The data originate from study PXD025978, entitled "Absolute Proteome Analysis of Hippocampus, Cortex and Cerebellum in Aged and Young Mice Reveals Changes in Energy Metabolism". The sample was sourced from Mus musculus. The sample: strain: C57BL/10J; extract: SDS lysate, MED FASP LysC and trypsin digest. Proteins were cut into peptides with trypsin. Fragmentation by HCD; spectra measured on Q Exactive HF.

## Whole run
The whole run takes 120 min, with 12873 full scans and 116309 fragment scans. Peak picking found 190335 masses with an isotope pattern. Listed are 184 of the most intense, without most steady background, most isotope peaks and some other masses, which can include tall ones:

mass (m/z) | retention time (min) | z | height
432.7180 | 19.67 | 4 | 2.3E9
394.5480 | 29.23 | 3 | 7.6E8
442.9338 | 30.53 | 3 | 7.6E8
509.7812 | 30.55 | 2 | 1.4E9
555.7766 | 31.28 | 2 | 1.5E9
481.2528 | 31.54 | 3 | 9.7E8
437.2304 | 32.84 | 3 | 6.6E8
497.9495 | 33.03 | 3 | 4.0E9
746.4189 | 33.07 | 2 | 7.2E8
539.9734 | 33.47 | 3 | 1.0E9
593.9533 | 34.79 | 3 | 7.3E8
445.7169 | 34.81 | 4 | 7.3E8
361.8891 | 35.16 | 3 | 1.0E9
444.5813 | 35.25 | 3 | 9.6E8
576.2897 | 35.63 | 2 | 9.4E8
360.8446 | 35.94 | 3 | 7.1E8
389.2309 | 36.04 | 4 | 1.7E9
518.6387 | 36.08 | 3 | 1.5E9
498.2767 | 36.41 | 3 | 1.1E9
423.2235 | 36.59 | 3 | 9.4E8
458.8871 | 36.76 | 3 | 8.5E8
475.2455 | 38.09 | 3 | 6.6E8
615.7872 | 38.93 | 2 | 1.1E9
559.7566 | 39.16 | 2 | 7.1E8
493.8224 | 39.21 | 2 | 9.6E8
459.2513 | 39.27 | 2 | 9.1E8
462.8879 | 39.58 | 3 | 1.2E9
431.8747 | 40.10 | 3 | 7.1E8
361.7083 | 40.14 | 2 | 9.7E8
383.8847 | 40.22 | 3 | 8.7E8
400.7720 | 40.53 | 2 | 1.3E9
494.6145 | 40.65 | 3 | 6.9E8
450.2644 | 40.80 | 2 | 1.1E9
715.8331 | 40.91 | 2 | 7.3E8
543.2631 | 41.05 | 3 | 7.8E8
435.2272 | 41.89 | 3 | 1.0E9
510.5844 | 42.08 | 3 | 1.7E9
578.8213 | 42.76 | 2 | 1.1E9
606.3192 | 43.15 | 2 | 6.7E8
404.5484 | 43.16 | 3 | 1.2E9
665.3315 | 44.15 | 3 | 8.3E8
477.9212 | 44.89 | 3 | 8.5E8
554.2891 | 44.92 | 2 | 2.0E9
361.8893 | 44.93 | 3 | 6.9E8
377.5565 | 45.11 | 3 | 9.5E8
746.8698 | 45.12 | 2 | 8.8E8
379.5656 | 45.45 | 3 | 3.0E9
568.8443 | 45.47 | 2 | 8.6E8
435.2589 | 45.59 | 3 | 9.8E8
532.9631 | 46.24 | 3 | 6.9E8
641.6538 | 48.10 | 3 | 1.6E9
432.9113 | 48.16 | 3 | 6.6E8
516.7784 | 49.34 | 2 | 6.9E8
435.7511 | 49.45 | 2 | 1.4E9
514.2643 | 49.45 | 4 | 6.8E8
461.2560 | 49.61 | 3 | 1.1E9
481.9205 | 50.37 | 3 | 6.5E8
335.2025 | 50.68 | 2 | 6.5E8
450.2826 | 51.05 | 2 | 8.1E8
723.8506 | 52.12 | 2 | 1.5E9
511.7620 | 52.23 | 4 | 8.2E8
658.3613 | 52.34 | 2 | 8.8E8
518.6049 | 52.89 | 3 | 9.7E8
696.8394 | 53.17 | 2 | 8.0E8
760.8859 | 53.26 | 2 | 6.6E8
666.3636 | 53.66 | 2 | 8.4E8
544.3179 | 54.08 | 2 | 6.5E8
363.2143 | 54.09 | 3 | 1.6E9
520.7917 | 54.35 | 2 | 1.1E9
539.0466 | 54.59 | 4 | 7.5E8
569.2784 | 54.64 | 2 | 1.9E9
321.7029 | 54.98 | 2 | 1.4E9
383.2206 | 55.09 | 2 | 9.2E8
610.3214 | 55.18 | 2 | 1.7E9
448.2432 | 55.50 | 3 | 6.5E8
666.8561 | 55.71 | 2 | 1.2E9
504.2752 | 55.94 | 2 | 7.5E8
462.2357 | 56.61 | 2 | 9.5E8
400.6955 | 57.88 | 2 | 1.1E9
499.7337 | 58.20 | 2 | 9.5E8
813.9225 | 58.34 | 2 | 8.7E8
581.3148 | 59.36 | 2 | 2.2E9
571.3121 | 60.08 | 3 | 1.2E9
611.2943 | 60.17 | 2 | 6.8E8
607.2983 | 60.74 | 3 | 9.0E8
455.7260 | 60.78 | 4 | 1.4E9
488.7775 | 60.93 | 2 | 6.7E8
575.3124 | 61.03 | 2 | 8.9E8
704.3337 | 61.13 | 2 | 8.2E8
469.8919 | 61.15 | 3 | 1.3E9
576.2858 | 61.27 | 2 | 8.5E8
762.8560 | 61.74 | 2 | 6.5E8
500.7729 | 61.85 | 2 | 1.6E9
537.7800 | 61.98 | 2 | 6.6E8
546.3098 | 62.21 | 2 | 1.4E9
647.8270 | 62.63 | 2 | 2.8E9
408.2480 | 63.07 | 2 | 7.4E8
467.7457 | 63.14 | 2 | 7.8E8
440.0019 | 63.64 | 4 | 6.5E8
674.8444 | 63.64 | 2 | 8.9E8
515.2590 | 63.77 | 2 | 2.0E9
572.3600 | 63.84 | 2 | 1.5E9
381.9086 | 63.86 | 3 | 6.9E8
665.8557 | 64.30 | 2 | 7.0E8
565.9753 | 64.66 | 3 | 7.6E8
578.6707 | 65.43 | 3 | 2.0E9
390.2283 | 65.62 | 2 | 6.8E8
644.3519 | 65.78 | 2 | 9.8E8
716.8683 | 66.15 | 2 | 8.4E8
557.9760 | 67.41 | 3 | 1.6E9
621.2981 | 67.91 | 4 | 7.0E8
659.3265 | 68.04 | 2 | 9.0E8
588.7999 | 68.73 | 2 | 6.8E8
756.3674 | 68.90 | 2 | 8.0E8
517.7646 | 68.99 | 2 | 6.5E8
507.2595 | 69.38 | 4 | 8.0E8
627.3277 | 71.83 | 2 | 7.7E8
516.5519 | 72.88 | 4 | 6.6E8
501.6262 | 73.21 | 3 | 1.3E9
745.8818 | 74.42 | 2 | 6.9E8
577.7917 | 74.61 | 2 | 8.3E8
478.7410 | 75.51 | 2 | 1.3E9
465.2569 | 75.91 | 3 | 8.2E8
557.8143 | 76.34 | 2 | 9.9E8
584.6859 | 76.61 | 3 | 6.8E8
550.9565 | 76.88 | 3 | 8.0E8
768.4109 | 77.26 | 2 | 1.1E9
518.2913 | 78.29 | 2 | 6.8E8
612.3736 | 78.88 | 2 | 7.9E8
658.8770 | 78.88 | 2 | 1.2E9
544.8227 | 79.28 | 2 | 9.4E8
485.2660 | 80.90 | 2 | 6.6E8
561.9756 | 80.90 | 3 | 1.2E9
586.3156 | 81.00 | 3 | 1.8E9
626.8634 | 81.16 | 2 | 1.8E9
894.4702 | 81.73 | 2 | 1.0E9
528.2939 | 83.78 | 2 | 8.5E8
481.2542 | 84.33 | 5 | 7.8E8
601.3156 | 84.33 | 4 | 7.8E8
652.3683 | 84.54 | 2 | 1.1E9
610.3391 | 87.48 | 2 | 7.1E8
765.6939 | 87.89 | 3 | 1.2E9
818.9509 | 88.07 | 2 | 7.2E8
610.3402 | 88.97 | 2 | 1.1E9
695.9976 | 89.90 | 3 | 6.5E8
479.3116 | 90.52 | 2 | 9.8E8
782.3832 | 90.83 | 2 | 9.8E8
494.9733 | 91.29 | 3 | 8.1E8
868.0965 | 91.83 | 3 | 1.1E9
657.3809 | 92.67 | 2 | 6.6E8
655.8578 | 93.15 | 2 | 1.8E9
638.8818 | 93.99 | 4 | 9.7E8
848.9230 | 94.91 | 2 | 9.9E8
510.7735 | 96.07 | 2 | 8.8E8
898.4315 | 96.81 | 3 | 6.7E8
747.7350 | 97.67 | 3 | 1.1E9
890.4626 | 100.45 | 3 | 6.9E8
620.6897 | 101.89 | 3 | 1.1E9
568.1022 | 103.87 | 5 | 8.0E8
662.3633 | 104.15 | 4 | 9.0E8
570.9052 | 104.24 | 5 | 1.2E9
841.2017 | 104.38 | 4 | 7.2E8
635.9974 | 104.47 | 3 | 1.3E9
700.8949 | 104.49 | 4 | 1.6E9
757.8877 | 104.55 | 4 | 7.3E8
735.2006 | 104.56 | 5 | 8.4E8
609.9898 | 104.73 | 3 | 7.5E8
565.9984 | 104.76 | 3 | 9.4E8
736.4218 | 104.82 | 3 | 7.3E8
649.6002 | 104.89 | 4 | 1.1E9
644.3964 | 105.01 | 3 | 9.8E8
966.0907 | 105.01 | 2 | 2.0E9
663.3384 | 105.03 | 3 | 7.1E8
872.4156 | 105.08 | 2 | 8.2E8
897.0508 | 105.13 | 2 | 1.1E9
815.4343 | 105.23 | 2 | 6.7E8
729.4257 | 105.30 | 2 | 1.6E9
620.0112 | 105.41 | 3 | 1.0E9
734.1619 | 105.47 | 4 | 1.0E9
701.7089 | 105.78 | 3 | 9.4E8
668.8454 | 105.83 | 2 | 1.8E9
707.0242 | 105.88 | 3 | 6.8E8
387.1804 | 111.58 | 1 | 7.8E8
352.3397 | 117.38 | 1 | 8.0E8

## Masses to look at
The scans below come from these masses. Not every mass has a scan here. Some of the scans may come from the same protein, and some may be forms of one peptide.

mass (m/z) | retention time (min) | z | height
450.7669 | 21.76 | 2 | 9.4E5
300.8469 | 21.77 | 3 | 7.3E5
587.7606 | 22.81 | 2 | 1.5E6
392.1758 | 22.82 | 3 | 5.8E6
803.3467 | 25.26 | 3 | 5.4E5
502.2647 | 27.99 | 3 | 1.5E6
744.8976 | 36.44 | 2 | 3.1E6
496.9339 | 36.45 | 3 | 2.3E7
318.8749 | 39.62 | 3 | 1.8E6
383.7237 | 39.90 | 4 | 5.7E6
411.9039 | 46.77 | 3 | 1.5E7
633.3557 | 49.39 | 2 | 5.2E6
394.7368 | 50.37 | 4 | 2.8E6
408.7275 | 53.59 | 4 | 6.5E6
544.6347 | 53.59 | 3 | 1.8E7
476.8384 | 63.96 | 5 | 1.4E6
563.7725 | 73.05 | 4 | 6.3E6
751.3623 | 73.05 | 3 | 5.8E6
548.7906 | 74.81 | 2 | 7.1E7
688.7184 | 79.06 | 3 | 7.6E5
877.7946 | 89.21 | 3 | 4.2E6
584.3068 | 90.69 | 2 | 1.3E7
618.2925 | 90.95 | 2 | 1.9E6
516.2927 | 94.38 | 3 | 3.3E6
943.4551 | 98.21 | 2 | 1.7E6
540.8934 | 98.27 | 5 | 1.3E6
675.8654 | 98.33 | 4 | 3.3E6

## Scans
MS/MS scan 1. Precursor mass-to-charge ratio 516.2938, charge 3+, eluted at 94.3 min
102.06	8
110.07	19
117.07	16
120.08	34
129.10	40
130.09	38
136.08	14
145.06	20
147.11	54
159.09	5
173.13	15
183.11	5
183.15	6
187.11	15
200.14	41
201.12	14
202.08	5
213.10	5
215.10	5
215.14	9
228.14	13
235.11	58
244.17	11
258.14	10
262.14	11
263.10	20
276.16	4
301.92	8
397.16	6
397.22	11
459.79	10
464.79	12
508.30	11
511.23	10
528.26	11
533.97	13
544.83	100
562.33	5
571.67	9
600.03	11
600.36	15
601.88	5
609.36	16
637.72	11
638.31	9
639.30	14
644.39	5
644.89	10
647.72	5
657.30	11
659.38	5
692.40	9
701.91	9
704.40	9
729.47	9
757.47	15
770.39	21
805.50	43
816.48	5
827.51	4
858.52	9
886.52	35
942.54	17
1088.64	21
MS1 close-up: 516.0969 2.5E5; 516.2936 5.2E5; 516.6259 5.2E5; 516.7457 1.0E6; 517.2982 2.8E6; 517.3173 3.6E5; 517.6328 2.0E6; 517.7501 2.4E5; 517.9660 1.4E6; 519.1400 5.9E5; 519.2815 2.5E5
Suggested sequence: GSNSLPLLRSFLDK
Match confidence: fairly confident
Source protein: Transmembrane protein 33 (Tmem33, Q9CR67)
Annotated peaks: a2 at 117.07 | immonium F at 120.08 | y1-H2O at 129.10 | y1-NH3 at 130.09 | b2 at 145.06 | y1 at 147.11 | y2 at 262.14 | y9++ at 544.83 | y11++ at 644.89 | y12++ at 701.91 | y9 at 1088.64

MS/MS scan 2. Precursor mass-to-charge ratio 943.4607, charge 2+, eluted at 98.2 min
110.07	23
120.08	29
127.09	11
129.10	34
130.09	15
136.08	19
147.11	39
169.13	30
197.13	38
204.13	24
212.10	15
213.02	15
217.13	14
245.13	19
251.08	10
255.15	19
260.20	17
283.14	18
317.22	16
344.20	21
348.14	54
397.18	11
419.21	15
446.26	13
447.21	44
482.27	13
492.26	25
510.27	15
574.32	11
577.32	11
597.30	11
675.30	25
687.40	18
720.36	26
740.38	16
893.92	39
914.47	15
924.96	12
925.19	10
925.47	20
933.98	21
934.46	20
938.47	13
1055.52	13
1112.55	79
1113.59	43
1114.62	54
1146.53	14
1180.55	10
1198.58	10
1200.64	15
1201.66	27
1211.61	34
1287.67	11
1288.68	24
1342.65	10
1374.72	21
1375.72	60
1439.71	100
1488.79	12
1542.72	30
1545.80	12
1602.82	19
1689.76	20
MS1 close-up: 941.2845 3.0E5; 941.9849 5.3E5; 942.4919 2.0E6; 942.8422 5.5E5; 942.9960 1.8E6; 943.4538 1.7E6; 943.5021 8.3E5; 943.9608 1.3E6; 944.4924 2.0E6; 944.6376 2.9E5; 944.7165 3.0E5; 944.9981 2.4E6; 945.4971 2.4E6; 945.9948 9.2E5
Suggested sequence: VPFCPMVGSEVYSTEIK
Match confidence: confident
Source protein: RuvB-like 1 (Ruvbl1, P60122)
Annotated peaks: immonium F at 120.08 | y1-H2O at 129.10 | y1-NH3 at 130.09 | immonium Y at 136.08 | y1 at 147.11 | a2 at 169.13 | b2 at 197.13 | int. PF-CO at 217.13 | int. PF at 245.13 | int. FC at 251.08 | y2 at 260.20 | b3 at 344.20 | int. PFC at 348.14 | a4 at 419.21 | b4 at 447.21 | y5 at 577.32 | y11-H2O++ at 597.30 | b6 at 675.30 | y13++ at 720.36 | y6 at 740.38 | y16++ at 893.92 | precursor-H2O++ at 934.46 | y9 at 1055.52 | y10 at 1112.55 | b11 at 1146.53 | y11 at 1211.61 | y12 at 1342.65 | y13 at 1439.71 | y14 at 1542.72 | y15 at 1689.76
Likely co-fragmented peptide: GPGAGGLSSSPSEILQELGK [z=2] - y2 at 204.13 | b3 at 212.10 | b4 at 283.14 | y3 at 317.22 | b6 at 397.18 | y4 at 446.26 | b7 at 510.27 | y5 at 574.32 | y6 at 687.40

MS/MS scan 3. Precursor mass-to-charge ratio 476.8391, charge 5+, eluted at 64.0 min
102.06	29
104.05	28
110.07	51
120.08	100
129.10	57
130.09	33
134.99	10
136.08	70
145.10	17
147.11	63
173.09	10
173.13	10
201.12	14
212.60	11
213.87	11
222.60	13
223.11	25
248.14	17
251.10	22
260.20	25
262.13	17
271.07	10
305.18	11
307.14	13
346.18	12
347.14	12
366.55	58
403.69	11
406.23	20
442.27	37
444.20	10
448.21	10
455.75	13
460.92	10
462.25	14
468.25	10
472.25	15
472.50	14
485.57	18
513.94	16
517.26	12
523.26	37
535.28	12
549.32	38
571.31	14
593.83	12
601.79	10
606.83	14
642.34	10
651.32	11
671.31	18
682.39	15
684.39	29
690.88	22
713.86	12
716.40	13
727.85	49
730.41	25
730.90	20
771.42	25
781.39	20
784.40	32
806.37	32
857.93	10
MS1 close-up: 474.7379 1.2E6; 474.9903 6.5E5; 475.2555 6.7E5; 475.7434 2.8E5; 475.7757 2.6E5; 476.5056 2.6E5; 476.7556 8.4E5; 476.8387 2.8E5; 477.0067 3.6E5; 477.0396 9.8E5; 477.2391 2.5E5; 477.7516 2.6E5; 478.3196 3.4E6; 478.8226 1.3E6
Suggested sequence: KEEGEAFAREHGLIFMETSAK
Match confidence: fairly confident
Source protein: Ras-related protein Rab-2A (Rab2a, P53994)
Annotated peaks: immonium E at 102.06 | immonium M at 104.05 | immonium H at 110.07 | immonium F at 120.08 | y1-H2O at 129.10 | y1-NH3 at 130.09 | y1 at 147.11 | y2-NH3 at 201.12 | b4++ at 222.60 | y3 at 305.18 | y4 at 406.23 | b4 at 444.20 | b13+++ at 485.57 | y5-H2O at 517.26 | b14+++ at 523.26 | y5 at 535.28 | b12++ at 671.31 | b13++ at 727.85 | b14++ at 784.40 | b15++ at 857.93

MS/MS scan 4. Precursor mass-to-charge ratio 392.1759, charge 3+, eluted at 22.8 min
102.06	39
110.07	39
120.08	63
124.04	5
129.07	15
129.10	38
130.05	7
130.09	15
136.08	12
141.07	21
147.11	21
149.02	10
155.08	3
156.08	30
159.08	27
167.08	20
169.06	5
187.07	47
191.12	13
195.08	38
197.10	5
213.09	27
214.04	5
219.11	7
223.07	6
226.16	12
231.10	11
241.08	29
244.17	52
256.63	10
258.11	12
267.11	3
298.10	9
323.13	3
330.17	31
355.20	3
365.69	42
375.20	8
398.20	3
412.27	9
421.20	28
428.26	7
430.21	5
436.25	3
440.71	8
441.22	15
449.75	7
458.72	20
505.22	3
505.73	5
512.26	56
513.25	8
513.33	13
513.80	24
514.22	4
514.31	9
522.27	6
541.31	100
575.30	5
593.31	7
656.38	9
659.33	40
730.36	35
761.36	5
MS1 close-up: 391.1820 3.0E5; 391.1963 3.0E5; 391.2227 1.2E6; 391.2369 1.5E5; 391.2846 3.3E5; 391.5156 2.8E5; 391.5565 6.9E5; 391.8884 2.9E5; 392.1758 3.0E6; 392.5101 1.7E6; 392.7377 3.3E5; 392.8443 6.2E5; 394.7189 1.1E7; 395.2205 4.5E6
Suggested sequence: EEGEAFAREH
Match confidence: confident
Source protein: Ras-related protein Rab-2A (Rab2a, P53994) (or a close relative)
Annotated peaks: a1 at 102.06 | immonium H at 110.07 | immonium F at 120.08 | y1 at 156.08 | int. EG-CO at 159.08 | int. EG-H2O at 169.06 | int. EG at 187.07 | int. AF-CO at 191.12 | int. AF at 219.11 | a2 at 231.10 | b2-H2O at 241.08 | y4++ at 256.63 | int. GEA at 258.11 | y2-H2O at 267.11 | b3-H2O at 298.10 | y5++ at 330.17 | y6++ at 365.69 | y7-H2O++ at 421.20 | y7++ at 430.21 | y8++ at 458.72 | y4 at 512.26 | y5 at 659.33 | y6 at 730.36

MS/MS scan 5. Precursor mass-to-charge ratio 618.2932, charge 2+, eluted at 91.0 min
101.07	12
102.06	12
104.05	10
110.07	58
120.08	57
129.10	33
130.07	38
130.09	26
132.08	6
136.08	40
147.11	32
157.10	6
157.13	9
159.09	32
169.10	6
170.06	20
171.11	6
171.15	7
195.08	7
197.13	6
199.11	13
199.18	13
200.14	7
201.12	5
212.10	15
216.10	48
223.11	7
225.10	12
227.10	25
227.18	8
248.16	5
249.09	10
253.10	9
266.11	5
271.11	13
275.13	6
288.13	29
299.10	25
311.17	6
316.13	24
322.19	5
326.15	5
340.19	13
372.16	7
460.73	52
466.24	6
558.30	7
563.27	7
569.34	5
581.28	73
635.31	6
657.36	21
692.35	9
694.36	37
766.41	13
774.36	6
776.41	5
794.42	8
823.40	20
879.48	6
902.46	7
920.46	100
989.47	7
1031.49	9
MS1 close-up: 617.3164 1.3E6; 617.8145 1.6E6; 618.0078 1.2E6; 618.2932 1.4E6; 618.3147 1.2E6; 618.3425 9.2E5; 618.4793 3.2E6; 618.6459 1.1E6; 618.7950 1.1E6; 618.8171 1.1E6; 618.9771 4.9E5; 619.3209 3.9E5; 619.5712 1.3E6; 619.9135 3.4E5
Suggested sequence: WEPELPSCFK
Match confidence: confident
Source protein: Complement component receptor 1-like protein (Cr1l, Q64735)
Annotated peaks: immonium E at 102.06 | immonium F at 120.08 | y1-H2O at 129.10 | y1-NH3 at 130.09 | y1 at 147.11 | immonium W at 159.09 | int. EP-CO at 199.11 | int. EP at 227.10 | a2 at 288.13 | b2 at 316.13 | int. PEL at 340.19 | y8++ at 460.73 | y5-H2O at 563.27 | y5 at 581.28 | y6 at 694.36 | y7 at 823.40 | y8 at 920.46 | y9-H2O at 1031.49

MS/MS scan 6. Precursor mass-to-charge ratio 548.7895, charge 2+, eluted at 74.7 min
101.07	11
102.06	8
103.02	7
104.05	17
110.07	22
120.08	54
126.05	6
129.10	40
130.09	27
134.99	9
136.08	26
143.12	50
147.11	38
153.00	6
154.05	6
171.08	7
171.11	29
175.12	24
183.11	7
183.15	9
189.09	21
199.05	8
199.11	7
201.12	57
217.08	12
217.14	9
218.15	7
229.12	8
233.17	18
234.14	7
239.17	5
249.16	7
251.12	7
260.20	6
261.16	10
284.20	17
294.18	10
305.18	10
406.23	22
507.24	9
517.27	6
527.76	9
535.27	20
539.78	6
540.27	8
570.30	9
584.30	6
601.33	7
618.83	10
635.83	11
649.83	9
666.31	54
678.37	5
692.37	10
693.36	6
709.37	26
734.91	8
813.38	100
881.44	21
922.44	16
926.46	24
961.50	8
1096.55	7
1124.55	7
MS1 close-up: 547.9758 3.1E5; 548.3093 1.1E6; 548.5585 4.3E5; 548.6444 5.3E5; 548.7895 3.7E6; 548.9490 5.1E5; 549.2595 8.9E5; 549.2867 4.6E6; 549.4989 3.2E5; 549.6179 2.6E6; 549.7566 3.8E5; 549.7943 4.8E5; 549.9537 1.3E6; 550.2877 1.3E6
Against scan 3, the neutral mass is about 1283.59 Da lighter. Recurring here: scan 3's y1, y3, y4 and y5.
Suggested sequence: GLIFMETSAK
Match confidence: confident
Source protein: Ras-related protein Rab-2A (Rab2a, P53994) (or a close relative)
Annotated peaks: immonium E at 102.06 | immonium M at 104.05 | immonium F at 120.08 | y1-H2O at 129.10 | y1-NH3 at 130.09 | a2 at 143.12 | y1 at 147.11 | int. TS-H2O at 171.08 | b2 at 171.11 | int. TS at 189.09 | y2-NH3 at 201.12 | y2 at 218.15 | int. IF-CO at 233.17 | int. IF at 261.16 | b3 at 284.20 | y3 at 305.18 | y4 at 406.23 | y5-H2O at 517.27 | y5 at 535.27 | precursor-H2O++ at 539.78 | precursor-NH3++ at 540.27 | y6 at 666.31 | y7 at 813.38 | y8 at 926.46

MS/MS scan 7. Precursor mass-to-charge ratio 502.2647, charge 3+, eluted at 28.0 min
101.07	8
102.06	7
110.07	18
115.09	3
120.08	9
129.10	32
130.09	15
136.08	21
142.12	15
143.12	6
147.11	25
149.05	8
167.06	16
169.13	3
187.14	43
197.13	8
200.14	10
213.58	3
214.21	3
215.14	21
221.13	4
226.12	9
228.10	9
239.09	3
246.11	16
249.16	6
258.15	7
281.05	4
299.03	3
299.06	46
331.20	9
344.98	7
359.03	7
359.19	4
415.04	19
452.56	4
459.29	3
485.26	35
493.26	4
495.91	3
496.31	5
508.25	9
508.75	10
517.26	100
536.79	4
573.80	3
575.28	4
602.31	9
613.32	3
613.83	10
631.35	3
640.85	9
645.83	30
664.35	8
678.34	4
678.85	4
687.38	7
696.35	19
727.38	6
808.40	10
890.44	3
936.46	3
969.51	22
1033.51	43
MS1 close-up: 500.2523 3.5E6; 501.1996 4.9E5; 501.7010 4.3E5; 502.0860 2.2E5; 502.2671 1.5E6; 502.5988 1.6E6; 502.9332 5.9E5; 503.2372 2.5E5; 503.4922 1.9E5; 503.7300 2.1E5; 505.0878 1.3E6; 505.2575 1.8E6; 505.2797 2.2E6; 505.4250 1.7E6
Suggested sequence: ITSGIPQTERM[Oxidation]QK
Match confidence: confident
Source protein: SAP domain-containing ribonucleoprotein (Sarnp, Q9D1J3)
Annotated peaks: immonium Q at 101.07 | immonium E at 102.06 | y1-H2O at 129.10 | y1-NH3 at 130.09 | y1 at 147.11 | a2 at 187.14 | b2-H2O at 197.13 | b2 at 215.14 | int. PQ at 226.12 | int. TSG-H2O at 228.10 | int. TSG at 246.11 | y2-NH3 at 258.15 | a4 at 331.20 | b4 at 359.19 | y8-CH4SO++ at 485.26 | y8-H2O++ at 508.25 | y8-NH3++ at 508.75 | y8++ at 517.26 | y9++ at 573.80 | y10++ at 602.31 | y11-CH4SO++ at 613.83 | y11++ at 645.83 | y12-CH4SO++ at 664.35 | y12++ at 696.35 | y6 at 808.40 | y7 at 936.46 | y8-CH4SO at 969.51 | y8 at 1033.51

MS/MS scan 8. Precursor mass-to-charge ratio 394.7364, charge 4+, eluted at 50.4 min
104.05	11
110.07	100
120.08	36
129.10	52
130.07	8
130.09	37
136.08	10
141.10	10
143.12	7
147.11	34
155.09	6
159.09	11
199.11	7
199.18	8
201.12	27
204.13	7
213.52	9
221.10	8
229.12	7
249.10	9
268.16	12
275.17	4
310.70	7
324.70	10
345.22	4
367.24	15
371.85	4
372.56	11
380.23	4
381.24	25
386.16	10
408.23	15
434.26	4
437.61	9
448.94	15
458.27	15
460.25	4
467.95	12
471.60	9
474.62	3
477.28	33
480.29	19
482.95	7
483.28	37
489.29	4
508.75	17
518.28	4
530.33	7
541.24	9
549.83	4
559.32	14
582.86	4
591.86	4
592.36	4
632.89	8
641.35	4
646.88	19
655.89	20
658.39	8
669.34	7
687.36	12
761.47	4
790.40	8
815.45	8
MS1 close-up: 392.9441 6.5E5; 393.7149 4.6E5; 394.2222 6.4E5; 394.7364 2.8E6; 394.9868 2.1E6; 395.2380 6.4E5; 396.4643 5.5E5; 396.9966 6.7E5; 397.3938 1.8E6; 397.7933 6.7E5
Suggested sequence: HQLRLIPTRWAGK
Match confidence: confident
Source protein: 26S proteasome non-ATPase regulatory subunit 9 (Psmd9, Q9CR00)
Annotated peaks: immonium H at 110.07 | y1-H2O at 129.10 | y1-NH3 at 130.09 | y1 at 147.11 | immonium W at 159.09 | int. PT at 199.11 | y2 at 204.13 | b2-NH3 at 249.10 | b4++ at 268.16 | y3 at 275.17 | b5++ at 324.70 | b9+++ at 372.56 | b6++ at 381.24 | y7++ at 408.23 | y11+++ at 437.61 | b11+++ at 458.27 | b12+++ at 477.28 | b8++ at 480.29 | b4-NH3 at 518.28 | b9-NH3++ at 549.83 | b6 at 761.47 | y7 at 815.45

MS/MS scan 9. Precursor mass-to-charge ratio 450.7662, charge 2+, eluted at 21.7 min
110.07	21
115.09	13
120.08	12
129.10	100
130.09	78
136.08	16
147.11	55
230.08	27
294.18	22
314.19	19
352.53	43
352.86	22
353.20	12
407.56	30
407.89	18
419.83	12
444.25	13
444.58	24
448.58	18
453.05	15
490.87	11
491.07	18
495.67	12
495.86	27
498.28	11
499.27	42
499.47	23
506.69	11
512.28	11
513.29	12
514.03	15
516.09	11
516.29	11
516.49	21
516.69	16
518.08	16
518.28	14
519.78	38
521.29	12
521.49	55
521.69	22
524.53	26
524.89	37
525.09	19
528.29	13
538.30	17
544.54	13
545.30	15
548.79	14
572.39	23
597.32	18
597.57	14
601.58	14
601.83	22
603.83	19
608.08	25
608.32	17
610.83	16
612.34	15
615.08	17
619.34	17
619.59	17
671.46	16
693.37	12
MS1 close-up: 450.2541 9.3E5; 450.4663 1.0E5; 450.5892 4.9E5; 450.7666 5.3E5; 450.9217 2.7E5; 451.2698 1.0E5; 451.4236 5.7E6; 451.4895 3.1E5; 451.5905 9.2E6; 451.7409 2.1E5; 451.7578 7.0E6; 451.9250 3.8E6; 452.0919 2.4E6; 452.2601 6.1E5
Suggested sequence: DNVVRVAK
Match confidence: fairly confident
Source protein: Neurocan core protein (Ncan, P55066)
Annotated peaks: y1-H2O at 129.10 | y1-NH3 at 130.09 | y1 at 147.11 | b2 at 230.08 | y5 at 572.39 | y6 at 671.46

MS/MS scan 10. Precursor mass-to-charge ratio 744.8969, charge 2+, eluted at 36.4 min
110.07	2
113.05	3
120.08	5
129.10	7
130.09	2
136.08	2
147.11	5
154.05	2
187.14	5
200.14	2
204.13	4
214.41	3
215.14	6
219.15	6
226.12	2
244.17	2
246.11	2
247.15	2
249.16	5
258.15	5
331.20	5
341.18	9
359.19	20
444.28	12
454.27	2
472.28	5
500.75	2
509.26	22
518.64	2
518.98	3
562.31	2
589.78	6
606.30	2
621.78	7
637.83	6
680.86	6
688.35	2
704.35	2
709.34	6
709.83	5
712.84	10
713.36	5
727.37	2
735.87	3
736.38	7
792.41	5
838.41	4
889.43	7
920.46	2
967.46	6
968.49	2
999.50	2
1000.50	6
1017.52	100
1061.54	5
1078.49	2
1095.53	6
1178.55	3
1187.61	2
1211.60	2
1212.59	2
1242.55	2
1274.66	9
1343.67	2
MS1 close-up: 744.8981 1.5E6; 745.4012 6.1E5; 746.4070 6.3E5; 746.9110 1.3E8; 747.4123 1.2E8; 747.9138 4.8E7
Relative to scan 7, this peptide measures about 15.99 Da lighter. The peaks in common include that scan's b2, b4 and y1. Shifted by that mass, divided by the ion's charge: scan 7's y6 to 792.41, y7 to 920.46, y8 to 1017.52, y8++ to 509.26, y11++ to 637.83.
Suggested sequence: ITSGIPQTERMQK
Match confidence: confident
Source protein: SAP domain-containing ribonucleoprotein (Sarnp, Q9D1J3)
Annotated peaks: y1-H2O at 129.10 | y1-NH3 at 130.09 | y1 at 147.11 | a2 at 187.14 | b2 at 215.14 | int. PQ at 226.12 | int. TSG at 246.11 | y2-NH3 at 258.15 | a4 at 331.20 | b4-H2O at 341.18 | b4 at 359.19 | a5 at 444.28 | b5-H2O at 454.27 | b5 at 472.28 | y8-NH3++ at 500.75 | y8++ at 509.26 | y4 at 562.31 | y11++ at 637.83 | y12++ at 688.35 | precursor-NH3++ at 736.38 | y6 at 792.41 | y7 at 920.46 | y8-H2O at 999.50 | y8-NH3 at 1000.50 | y8 at 1017.52 | y10 at 1187.61 | y11 at 1274.66

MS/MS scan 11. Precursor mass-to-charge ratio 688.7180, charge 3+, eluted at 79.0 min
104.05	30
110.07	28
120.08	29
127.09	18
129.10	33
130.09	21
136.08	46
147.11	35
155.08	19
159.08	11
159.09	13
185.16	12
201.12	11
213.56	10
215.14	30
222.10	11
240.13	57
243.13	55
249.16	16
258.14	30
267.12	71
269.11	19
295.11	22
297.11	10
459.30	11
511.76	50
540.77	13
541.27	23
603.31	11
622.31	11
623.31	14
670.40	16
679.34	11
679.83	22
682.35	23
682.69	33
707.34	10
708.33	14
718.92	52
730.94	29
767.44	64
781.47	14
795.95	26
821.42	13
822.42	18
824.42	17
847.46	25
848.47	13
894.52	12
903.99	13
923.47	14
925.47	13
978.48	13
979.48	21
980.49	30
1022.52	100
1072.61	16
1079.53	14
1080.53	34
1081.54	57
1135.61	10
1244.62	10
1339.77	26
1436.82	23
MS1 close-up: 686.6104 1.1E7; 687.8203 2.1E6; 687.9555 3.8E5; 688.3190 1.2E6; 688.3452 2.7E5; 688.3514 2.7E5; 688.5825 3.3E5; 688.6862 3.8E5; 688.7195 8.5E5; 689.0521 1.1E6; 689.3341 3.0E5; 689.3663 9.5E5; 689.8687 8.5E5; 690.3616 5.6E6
Suggested sequence: GTVLCGPPPAVENASLVGVRK
Match confidence: confident
Source protein: Neurocan core protein (Ncan, P55066)
Annotated peaks: y1-H2O at 129.10 | y1-NH3 at 130.09 | y1 at 147.11 | b2 at 159.08 | b3-H2O at 240.13 | b3 at 258.14 | y4 at 459.30 | y13++ at 670.40 | y14++ at 718.92 | y15++ at 767.44 | y16++ at 795.95 | b9 at 822.42 | y17++ at 847.46 | y18++ at 903.99 | y10 at 1072.61 | y13 at 1339.77 | y14 at 1436.82

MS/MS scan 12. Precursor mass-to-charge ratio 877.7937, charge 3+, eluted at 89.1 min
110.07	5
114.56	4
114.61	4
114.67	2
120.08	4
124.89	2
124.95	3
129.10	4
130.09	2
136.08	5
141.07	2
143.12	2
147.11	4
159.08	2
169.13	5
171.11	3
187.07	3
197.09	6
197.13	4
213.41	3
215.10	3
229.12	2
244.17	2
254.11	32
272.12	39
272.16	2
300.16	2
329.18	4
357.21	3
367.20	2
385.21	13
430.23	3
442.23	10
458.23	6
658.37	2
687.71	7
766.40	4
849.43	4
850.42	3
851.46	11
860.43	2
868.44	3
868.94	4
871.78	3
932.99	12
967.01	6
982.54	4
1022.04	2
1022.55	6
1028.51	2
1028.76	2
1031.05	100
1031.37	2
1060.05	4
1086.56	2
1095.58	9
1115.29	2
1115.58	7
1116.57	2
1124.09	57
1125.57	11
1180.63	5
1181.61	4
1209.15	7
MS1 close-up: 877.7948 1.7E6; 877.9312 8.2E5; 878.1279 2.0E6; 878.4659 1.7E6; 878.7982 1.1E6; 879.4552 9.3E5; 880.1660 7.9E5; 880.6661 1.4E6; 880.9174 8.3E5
Suggested sequence: [Acetyl]-ATGLGEPVYGLSEEEGESRILRVK
Match confidence: fairly confident
Source protein: E3 ubiquitin-protein ligase NEDD4-like (Nedd4l, A0A494BAG2)
Annotated peaks: y1-H2O at 129.10 | y1-NH3 at 130.09 | immonium Y at 136.08 | int. TG-H2O at 141.07 | int. GL-CO at 143.12 | y1 at 147.11 | int. TG at 159.08 | int. PV-CO at 169.13 | int. GL at 171.11 | int. GE at 187.07 | b2-H2O at 197.09 | int. PV at 197.13 | b2 at 215.10 | b3-H2O at 254.11 | b3 at 272.12 | int. TGL at 272.16 | int. LGE at 300.16 | int. TGLG at 329.18 | a4 at 357.21 | b4-H2O at 367.20 | b4 at 385.21 | b5 at 442.23 | y11++ at 658.37 | y13++ at 766.40 | y15++ at 851.46 | precursor-H2O+++ at 871.78 | y16++ at 932.99 | y18-H2O++ at 1022.04 | y18++ at 1031.05 | y19-H2O++ at 1086.56 | y19++ at 1095.58 | y20++ at 1124.09 | y21++ at 1180.63 | y22++ at 1209.15

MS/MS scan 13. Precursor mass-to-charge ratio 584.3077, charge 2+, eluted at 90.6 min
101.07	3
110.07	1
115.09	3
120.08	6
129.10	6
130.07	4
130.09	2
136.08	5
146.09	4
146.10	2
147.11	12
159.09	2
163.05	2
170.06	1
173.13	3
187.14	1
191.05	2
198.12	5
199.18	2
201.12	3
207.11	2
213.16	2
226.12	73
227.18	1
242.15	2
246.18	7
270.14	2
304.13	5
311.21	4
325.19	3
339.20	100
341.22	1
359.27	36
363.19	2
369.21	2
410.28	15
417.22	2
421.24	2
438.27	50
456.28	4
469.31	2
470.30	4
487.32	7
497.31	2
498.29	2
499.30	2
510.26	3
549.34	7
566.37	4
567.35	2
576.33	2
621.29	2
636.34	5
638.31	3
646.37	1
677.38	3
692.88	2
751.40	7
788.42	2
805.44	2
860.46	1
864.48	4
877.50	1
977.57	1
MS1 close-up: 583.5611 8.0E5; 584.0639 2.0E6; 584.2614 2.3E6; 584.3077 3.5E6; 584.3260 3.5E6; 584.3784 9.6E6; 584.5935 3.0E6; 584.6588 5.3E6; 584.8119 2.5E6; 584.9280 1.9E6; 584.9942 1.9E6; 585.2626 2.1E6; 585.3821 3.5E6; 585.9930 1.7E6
Suggested sequence: SCLLLQFTDK
Match confidence: fairly confident
Source protein: Ras-related protein Rab-2A (Rab2a, P53994) (or a close relative)
Annotated peaks: immonium Q at 101.07 | immonium F at 120.08 | y1-H2O at 129.10 | y1-NH3 at 130.09 | y1 at 147.11 | a2 at 163.05 | b2 at 191.05 | b3 at 304.13 | y3 at 363.19 | b4 at 417.22 | y4 at 510.26 | y5-NH3 at 621.29 | y5 at 638.31 | y6 at 751.40 | y7 at 864.48 | y8 at 977.57

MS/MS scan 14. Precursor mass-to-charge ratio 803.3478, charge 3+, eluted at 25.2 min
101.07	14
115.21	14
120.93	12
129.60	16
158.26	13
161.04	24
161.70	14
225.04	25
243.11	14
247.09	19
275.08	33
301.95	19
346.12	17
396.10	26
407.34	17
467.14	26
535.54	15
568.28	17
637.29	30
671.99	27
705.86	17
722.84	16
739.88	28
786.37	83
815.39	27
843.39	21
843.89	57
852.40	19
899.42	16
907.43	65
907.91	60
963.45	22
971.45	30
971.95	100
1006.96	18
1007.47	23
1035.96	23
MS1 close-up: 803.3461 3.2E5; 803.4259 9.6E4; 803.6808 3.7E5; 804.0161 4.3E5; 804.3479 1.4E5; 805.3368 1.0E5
Suggested sequence: IGPQHAATNASHGSNQGGQQAGGGCC
Match confidence: tentative
Source protein: Ras-related protein Rab-2A (Rab2a, P53994), if the peptide is right
Annotated peaks: immonium Q at 101.07 | y2 at 225.04 | int. QGG at 243.11 | int. GGGC at 275.08 | y5 at 396.10 | y6 at 467.14 | b16++ at 786.37 | b18++ at 843.39 | b19++ at 907.43 | b20++ at 971.45 | b21++ at 1006.96

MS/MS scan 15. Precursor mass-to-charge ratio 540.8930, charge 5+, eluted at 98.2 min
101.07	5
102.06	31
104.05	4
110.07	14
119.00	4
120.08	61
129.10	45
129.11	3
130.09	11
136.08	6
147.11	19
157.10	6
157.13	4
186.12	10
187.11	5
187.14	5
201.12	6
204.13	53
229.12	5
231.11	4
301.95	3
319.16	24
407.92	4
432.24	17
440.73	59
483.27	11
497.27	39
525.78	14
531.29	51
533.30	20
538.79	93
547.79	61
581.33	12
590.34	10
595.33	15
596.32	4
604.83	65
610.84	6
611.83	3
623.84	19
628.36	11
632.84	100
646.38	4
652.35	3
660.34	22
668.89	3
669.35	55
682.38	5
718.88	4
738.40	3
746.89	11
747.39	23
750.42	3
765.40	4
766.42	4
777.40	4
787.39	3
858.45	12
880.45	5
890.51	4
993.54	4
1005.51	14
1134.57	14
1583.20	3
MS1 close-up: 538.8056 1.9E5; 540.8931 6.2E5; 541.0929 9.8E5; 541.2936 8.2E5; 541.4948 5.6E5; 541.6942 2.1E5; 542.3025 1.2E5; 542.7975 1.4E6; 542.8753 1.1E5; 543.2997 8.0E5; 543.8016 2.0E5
Suggested sequence: RFQPVHDLTIGVEFGARMITIDGK
Match confidence: confident
Source protein: Ras-related protein Rab-2A (Rab2a, P53994)
Annotated peaks: immonium Q at 101.07 | immonium E at 102.06 | immonium M at 104.05 | immonium H at 110.07 | immonium F at 120.08 | y1-H2O at 129.10 | a1 at 129.11 | y1-NH3 at 130.09 | y1 at 147.11 | int. GV at 157.10 | y2-H2O at 186.12 | y2-NH3 at 187.11 | int. DL-CO at 201.12 | y2 at 204.13 | int. DL at 229.12 | y3 at 319.16 | b3 at 432.24 | b7++ at 440.73 | b8++ at 497.27 | y10++ at 531.29 | y5 at 533.30 | b9-H2O++ at 538.79 | b9++ at 547.79 | b10-H2O++ at 595.33 | y11-NH3++ at 596.32 | y11++ at 604.83 | b11-H2O++ at 623.84 | b5 at 628.36 | b11++ at 632.84 | y6 at 646.38 | y12-H2O++ at 660.34 | y12++ at 669.35 | b12++ at 682.38 | y13++ at 718.88 | b13-NH3++ at 738.40 | b13++ at 746.89 | y14++ at 747.39 | b6 at 765.40 | b7 at 880.45 | b8 at 993.54

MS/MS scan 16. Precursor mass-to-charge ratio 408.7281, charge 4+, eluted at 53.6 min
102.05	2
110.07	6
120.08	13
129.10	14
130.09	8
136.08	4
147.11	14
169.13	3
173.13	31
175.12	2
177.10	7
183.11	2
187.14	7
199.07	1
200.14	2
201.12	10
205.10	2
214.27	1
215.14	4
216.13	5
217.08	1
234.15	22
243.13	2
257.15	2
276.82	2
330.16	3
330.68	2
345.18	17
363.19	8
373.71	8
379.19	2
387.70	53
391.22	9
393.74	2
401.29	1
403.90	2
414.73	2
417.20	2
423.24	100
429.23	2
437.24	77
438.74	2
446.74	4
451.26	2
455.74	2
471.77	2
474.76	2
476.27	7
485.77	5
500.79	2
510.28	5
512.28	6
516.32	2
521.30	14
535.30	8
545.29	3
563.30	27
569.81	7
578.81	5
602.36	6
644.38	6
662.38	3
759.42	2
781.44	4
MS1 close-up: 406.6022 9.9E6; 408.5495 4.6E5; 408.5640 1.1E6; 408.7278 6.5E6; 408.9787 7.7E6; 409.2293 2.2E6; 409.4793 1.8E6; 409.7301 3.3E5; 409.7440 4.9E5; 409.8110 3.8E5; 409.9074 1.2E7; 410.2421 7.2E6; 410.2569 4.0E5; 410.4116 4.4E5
Suggested sequence: RAERFNVPVSLESK
Match confidence: confident
Source protein: SAP domain-containing ribonucleoprotein (Sarnp, Q9D1J3)
Annotated peaks: immonium E at 102.05 | immonium F at 120.08 | y1-H2O at 129.10 | y1-NH3 at 130.09 | y1 at 147.11 | int. SL-CO at 173.13 | int. SL-H2O at 183.11 | int. ES-H2O at 199.07 | int. SL at 201.12 | int. LE-CO at 215.14 | y2-H2O at 216.13 | int. ES at 217.08 | y2 at 234.15 | int. LE at 243.13 | b4++ at 257.15 | int. SLE at 330.16 | b5++ at 330.68 | y3-H2O at 345.18 | y3 at 363.19 | b6-NH3++ at 379.19 | b6++ at 387.70 | int. SLES at 417.20 | int. VSLE at 429.23 | b7++ at 437.24 | y4 at 476.27 | b8++ at 485.77 | b9++ at 535.30 | y5-H2O at 545.29 | y5 at 563.30 | b10-H2O++ at 569.81 | b10++ at 578.81 | y6 at 662.38 | y7 at 759.42

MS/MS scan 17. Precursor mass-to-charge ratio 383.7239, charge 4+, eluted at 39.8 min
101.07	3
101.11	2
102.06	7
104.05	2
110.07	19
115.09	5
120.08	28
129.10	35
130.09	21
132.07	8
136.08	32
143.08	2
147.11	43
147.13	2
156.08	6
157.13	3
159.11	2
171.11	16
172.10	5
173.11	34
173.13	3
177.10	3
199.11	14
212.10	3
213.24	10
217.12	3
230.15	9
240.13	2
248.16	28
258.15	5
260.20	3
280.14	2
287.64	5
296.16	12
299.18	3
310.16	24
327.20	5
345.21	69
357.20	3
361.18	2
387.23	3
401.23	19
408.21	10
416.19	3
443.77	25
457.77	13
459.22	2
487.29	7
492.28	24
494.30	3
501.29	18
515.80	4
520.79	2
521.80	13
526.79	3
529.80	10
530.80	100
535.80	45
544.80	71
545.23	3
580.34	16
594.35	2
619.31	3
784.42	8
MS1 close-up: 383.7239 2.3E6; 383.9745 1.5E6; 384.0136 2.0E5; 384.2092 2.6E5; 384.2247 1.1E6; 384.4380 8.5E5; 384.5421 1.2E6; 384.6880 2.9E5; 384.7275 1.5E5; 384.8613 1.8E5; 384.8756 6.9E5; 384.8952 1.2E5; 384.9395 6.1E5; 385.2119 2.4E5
Suggested sequence: AARAARFGISSVPTK
Match confidence: confident
Source protein: SAP domain-containing ribonucleoprotein (Sarnp, Q9D1J3)
Annotated peaks: immonium K at 101.11 | a2 at 115.09 | immonium F at 120.08 | y1-H2O at 129.10 | y1-NH3 at 130.09 | b2 at 143.08 | y1 at 147.11 | int. GI at 171.11 | y3++ at 173.11 | b4-NH3++ at 177.10 | int. PT at 199.11 | y2-H2O at 230.15 | int. GIS-H2O at 240.13 | y2 at 248.16 | int. GIS at 258.15 | b3 at 299.18 | y3-H2O at 327.20 | y3 at 345.21 | b8++ at 401.23 | b9++ at 457.77 | b10-H2O++ at 492.28 | b10++ at 501.29 | b11-H2O++ at 535.80 | b11++ at 544.80 | b8-NH3 at 784.42

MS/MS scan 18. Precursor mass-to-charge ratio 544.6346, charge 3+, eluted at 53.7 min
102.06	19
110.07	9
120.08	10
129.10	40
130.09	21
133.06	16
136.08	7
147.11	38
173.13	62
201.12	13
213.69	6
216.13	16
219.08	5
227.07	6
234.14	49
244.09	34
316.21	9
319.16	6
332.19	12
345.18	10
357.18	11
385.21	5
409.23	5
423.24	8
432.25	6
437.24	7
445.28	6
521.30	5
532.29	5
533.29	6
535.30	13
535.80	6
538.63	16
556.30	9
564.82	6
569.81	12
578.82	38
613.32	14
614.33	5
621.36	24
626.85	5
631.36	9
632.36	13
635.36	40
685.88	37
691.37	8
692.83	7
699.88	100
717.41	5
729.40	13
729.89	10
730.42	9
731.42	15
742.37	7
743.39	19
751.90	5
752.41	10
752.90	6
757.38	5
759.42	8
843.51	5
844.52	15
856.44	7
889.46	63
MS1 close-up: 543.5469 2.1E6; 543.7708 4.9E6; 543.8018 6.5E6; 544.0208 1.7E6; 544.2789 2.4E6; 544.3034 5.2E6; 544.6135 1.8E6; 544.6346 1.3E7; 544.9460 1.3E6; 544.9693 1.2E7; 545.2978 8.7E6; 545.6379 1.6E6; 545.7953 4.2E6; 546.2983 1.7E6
Same neutral mass as scan 16, in a different charge state and at about the same time. The peaks in common include scan 16's b7++, b9++, b10++, y1, y2 and y7.
Suggested sequence: RAERFNVPVSLESK
Match confidence: fairly confident
Source protein: SAP domain-containing ribonucleoprotein (Sarnp, Q9D1J3)
Annotated peaks: immonium E at 102.06 | immonium F at 120.08 | y1-H2O at 129.10 | y1-NH3 at 130.09 | y1 at 147.11 | int. SL-CO at 173.13 | int. SL at 201.12 | y2-H2O at 216.13 | y2 at 234.14 | y3-H2O at 345.18 | b7++ at 437.24 | b9++ at 535.30 | precursor-H2O+++ at 538.63 | b10-H2O++ at 569.81 | b10++ at 578.82 | int. PVSLES at 613.32 | b11-NH3++ at 626.85 | b11++ at 635.36 | b12-NH3++ at 691.37 | b12++ at 699.88 | y13-NH3++ at 729.89 | b13++ at 743.39 | b6-NH3 at 757.38 | y7 at 759.42 | b7-NH3 at 856.44
Likely co-fragmented peptide: DQLVVFHTK [z=2] - b2 at 244.09 | b3 at 357.18 | y4 at 532.29 | y5 at 631.36 | y6 at 730.42 | y7 at 843.51

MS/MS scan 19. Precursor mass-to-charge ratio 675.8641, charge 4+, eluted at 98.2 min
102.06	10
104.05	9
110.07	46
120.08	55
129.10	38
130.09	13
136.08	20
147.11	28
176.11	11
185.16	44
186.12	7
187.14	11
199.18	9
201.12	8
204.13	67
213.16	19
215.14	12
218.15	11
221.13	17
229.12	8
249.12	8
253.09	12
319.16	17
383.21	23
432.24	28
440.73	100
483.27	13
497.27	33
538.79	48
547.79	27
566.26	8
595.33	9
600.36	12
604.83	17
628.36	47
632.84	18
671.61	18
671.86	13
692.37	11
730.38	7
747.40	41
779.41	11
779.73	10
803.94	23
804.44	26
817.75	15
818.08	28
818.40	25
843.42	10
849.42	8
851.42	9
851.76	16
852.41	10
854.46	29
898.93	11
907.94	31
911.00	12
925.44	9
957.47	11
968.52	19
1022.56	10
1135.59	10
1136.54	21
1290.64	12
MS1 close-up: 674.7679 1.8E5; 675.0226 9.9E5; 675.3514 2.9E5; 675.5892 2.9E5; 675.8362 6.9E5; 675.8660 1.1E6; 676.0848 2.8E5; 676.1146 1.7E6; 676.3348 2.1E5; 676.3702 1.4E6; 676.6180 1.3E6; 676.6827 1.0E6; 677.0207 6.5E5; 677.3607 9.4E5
The same neutral mass as scan 15, in a different charge state and at about the same time. Shared peaks include that scan's b8++, b9++, b11++, y1, y2, y3, y11++ and y14++.
Suggested sequence: RFQPVHDLTIGVEFGARMITIDGK
Match confidence: confident
Source protein: Ras-related protein Rab-2A (Rab2a, P53994)
Annotated peaks: immonium E at 102.06 | immonium M at 104.05 | immonium H at 110.07 | immonium F at 120.08 | y1-H2O at 129.10 | y1-NH3 at 130.09 | y1 at 147.11 | y2-H2O at 186.12 | int. LT-CO at 187.14 | int. DL-CO at 201.12 | y2 at 204.13 | int. LT at 215.14 | int. DL at 229.12 | int. HD at 253.09 | y3 at 319.16 | b6++ at 383.21 | b3 at 432.24 | b7++ at 440.73 | b8++ at 497.27 | b9-H2O++ at 538.79 | b9++ at 547.79 | b10-H2O++ at 595.33 | a5 at 600.36 | y11++ at 604.83 | b5 at 628.36 | b11++ at 632.84 | precursor-NH3++++ at 671.61 | precursor-NH3++++ isotope at 671.86 | y14++ at 747.40 | y15++ at 803.94 | y15++ isotope at 804.44 | y16++ at 854.46 | y17++ at 911.00 | y18++ at 968.52

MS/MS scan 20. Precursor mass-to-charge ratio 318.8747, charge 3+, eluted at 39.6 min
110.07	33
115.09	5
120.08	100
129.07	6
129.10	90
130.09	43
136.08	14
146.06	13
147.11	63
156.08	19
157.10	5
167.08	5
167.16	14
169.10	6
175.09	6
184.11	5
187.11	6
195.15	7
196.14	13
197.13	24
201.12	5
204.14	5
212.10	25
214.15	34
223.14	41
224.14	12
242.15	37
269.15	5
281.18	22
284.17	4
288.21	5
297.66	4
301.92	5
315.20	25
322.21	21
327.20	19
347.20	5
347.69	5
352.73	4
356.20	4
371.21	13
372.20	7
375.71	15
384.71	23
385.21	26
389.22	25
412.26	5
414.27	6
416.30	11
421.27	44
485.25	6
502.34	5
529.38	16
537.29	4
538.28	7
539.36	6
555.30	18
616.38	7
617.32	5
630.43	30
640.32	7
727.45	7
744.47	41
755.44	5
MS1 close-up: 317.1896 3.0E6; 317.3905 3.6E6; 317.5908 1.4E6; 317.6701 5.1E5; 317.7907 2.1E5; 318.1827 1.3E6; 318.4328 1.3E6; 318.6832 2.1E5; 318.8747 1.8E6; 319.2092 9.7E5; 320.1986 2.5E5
Suggested sequence: LPNTLLRK
Match confidence: confident
Source protein: Ankyrin repeat domain-containing protein 40 (Ankrd40, Q5SUE8)
Annotated peaks: y1-H2O at 129.10 | y1-NH3 at 130.09 | y1 at 147.11 | y7+++ at 281.18 | y7-H2O++ at 412.26 | y3 at 416.30 | y7++ at 421.27 | y4 at 529.38 | y5 at 630.43 | y6-NH3 at 727.45 | y6 at 744.47

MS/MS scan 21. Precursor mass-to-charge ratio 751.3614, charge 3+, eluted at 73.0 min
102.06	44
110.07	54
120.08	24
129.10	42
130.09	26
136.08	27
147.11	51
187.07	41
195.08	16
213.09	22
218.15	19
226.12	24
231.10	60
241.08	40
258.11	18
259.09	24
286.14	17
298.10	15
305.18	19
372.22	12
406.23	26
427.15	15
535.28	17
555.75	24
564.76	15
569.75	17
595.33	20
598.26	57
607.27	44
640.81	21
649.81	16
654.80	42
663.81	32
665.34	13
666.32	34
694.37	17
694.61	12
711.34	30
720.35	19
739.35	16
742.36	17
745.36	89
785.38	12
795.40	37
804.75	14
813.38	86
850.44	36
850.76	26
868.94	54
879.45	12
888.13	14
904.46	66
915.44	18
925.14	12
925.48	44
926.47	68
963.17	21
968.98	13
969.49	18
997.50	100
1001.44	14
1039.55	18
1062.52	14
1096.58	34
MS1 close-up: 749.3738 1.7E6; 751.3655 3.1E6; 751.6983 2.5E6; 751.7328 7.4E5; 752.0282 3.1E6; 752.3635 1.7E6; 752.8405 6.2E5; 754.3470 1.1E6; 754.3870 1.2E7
Relative to scan 3, the neutral mass is about 128.10 Da lighter. Shared peaks include that scan's y1, y3, y4 and y5. Shifted by that mass, divided by the ion's charge: scan 3's b12++ to 607.27 (b11++ here), b13++ to 663.81 (b12++ here), b14++ to 720.35 (b13++ here).
Suggested sequence: EEGEAFAREHGLIFMETSAK
Match confidence: confident
Source protein: Ras-related protein Rab-2A (Rab2a, P53994) (or a close relative)
Annotated peaks: a1 at 102.06 | immonium H at 110.07 | immonium F at 120.08 | y1-H2O at 129.10 | y1-NH3 at 130.09 | y1 at 147.11 | int. EG at 187.07 | y2 at 218.15 | a2 at 231.10 | b2-H2O at 241.08 | int. GEA at 258.11 | b2 at 259.09 | b3-H2O at 298.10 | y3 at 305.18 | y4 at 406.23 | b4-H2O at 427.15 | y5 at 535.28 | b10-H2O++ at 569.75 | b11-H2O++ at 598.26 | b11++ at 607.27 | b12-H2O++ at 654.80 | b12++ at 663.81 | y18+++ at 665.34 | y6 at 666.32 | b13-H2O++ at 711.34 | b13++ at 720.35 | precursor-H2O+++ at 745.36 | y14++ at 795.40 | y7 at 813.38 | y15++ at 868.94 | y16++ at 904.46 | y8 at 926.47 | y17++ at 968.98 | y17++ isotope at 969.49 | y18++ at 997.50 | b9-H2O at 1001.44 | y9 at 1039.55 | y10 at 1096.58

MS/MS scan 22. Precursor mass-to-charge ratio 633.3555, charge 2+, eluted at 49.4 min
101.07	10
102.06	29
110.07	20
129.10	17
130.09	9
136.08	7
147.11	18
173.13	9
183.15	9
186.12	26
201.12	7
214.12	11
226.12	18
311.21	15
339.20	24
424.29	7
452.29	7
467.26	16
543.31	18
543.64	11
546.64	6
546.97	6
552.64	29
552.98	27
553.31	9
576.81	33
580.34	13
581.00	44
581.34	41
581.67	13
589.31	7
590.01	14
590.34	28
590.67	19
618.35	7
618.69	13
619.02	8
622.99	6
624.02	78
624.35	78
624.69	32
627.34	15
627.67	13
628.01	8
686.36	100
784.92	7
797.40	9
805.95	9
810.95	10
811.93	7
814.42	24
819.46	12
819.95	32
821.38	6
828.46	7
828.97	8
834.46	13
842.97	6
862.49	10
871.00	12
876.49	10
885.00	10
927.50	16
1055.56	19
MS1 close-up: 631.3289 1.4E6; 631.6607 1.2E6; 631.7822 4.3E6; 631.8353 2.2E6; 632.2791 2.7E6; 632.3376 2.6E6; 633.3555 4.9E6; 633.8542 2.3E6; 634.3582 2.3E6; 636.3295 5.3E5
Suggested sequence: LPGALQPGASAAGR
Match confidence: fairly confident
Source protein: Membrane-associated guanylate kinase, WW and PDZ domain-containing protein 2 (Magi2, A0A0G2JE00)
Annotated peaks: immonium Q at 101.07 | a2 at 183.15 | int. PGA at 226.12 | a4 at 311.21 | b4 at 339.20 | a5 at 424.29 | b5 at 452.29 | int. PGALQ at 467.26 | y13++ at 576.81 | b6 at 580.34 | y7 at 589.31 | precursor-H2O++ at 624.35 | y8 at 686.36 | y9-NH3 at 797.40 | y9 at 814.42 | y10 at 927.50 | y12 at 1055.56

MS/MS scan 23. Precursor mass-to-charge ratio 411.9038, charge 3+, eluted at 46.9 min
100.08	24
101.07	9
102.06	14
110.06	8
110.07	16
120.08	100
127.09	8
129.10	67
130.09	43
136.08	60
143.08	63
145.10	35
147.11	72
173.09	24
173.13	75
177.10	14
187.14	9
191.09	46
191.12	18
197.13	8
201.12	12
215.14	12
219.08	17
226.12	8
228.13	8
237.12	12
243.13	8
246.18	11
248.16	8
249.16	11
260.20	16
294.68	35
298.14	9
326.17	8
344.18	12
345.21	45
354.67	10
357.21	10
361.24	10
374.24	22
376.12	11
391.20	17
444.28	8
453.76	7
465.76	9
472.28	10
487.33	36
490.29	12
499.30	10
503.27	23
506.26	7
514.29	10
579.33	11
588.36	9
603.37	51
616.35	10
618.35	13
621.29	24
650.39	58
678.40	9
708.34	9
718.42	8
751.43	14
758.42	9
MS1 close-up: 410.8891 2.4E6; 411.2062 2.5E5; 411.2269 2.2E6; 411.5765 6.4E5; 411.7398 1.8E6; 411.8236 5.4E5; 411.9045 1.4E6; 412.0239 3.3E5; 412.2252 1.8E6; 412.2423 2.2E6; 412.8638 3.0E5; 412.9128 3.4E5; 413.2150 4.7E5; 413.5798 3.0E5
Compared with scan 17, the neutral mass is about 298.18 Da lighter. The peaks in common include that scan's b2, y1, y2 and y3.
Suggested sequence: AARFGISSVPTK
Match confidence: confident
Source protein: SAP domain-containing ribonucleoprotein (Sarnp, Q9D1J3)
Annotated peaks: immonium F at 120.08 | y1-H2O at 129.10 | y1-NH3 at 130.09 | b2 at 143.08 | y1 at 147.11 | b5-H2O++ at 243.13 | y2 at 248.16 | y3 at 345.21 | y7-H2O++ at 357.21 | y4 at 444.28 | b5 at 503.27 | y5-NH3 at 514.29 | a6 at 588.36 | b6 at 616.35 | y6 at 618.35

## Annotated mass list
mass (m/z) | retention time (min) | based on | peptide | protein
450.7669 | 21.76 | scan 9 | DNVVRVAK | Ncan
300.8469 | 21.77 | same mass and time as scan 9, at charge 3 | DNVVRVAK | Ncan
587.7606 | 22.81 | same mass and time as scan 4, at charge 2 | EEGEAFAREH | Rab2a (or a close relative)
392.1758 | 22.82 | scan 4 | EEGEAFAREH | Rab2a (or a close relative)
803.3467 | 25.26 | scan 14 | IGPQHAATNASHGSNQGGQQAGGGCC (uncertain) | Rab2a, if the peptide is right
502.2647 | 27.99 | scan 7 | ITSGIPQTERM[Oxidation]QK | Sarnp
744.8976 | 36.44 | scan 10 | ITSGIPQTERMQK | Sarnp
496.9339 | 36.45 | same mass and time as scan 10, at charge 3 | ITSGIPQTERMQK | Sarnp
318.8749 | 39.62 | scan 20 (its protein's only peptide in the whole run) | LPNTLLRK | Ankrd40 (rests on one peptide)
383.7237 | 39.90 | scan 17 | AARAARFGISSVPTK | Sarnp
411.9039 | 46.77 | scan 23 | AARFGISSVPTK | Sarnp
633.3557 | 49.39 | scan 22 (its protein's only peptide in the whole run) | LPGALQPGASAAGR | Magi2 (rests on one peptide)
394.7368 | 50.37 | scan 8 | HQLRLIPTRWAGK | Psmd9
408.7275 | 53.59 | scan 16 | RAERFNVPVSLESK | Sarnp
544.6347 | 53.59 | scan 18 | RAERFNVPVSLESK | Sarnp
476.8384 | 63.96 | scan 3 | KEEGEAFAREHGLIFMETSAK | Rab2a
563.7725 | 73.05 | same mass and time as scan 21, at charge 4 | EEGEAFAREHGLIFMETSAK | Rab2a (or a close relative)
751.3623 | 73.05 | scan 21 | EEGEAFAREHGLIFMETSAK | Rab2a (or a close relative)
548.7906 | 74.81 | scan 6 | GLIFMETSAK | Rab2a (or a close relative)
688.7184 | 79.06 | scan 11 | GTVLCGPPPAVENASLVGVRK | Ncan
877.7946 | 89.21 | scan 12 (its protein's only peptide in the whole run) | [Acetyl]-ATGLGEPVYGLSEEEGESRILRVK | Nedd4l (rests on one peptide)
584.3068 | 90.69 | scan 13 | SCLLLQFTDK | Rab2a (or a close relative)
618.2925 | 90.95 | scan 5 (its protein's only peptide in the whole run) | WEPELPSCFK | Cr1l (rests on one peptide)
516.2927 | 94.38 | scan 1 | GSNSLPLLRSFLDK | Tmem33
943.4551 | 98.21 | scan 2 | VPFCPMVGSEVYSTEIK | Ruvbl1
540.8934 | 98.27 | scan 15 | RFQPVHDLTIGVEFGARMITIDGK | Rab2a
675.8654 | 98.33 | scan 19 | RFQPVHDLTIGVEFGARMITIDGK | Rab2a

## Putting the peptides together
- Scans 3, 4, 6, 13, 15, 19 and 21: 6 peptides of Ras-related protein Rab-2A (Rab2a, P53994). These scans cover residues 20-53 and 131-151 of its 212 residues. 4 of the peptides could also come from a close relative. Scan 14 may belong here too.
- Scans 7, 10, 16, 17, 18 and 23: 4 peptides of SAP domain-containing ribonucleoprotein (Sarnp, Q9D1J3). These scans cover residues 93-119 and 121-135 of its 210 residues.
- Scans 9 and 11: 2 peptides of Neurocan core protein (Ncan, P55066). These scans cover residues 97-104 and 1163-1183 of its 1268 residues.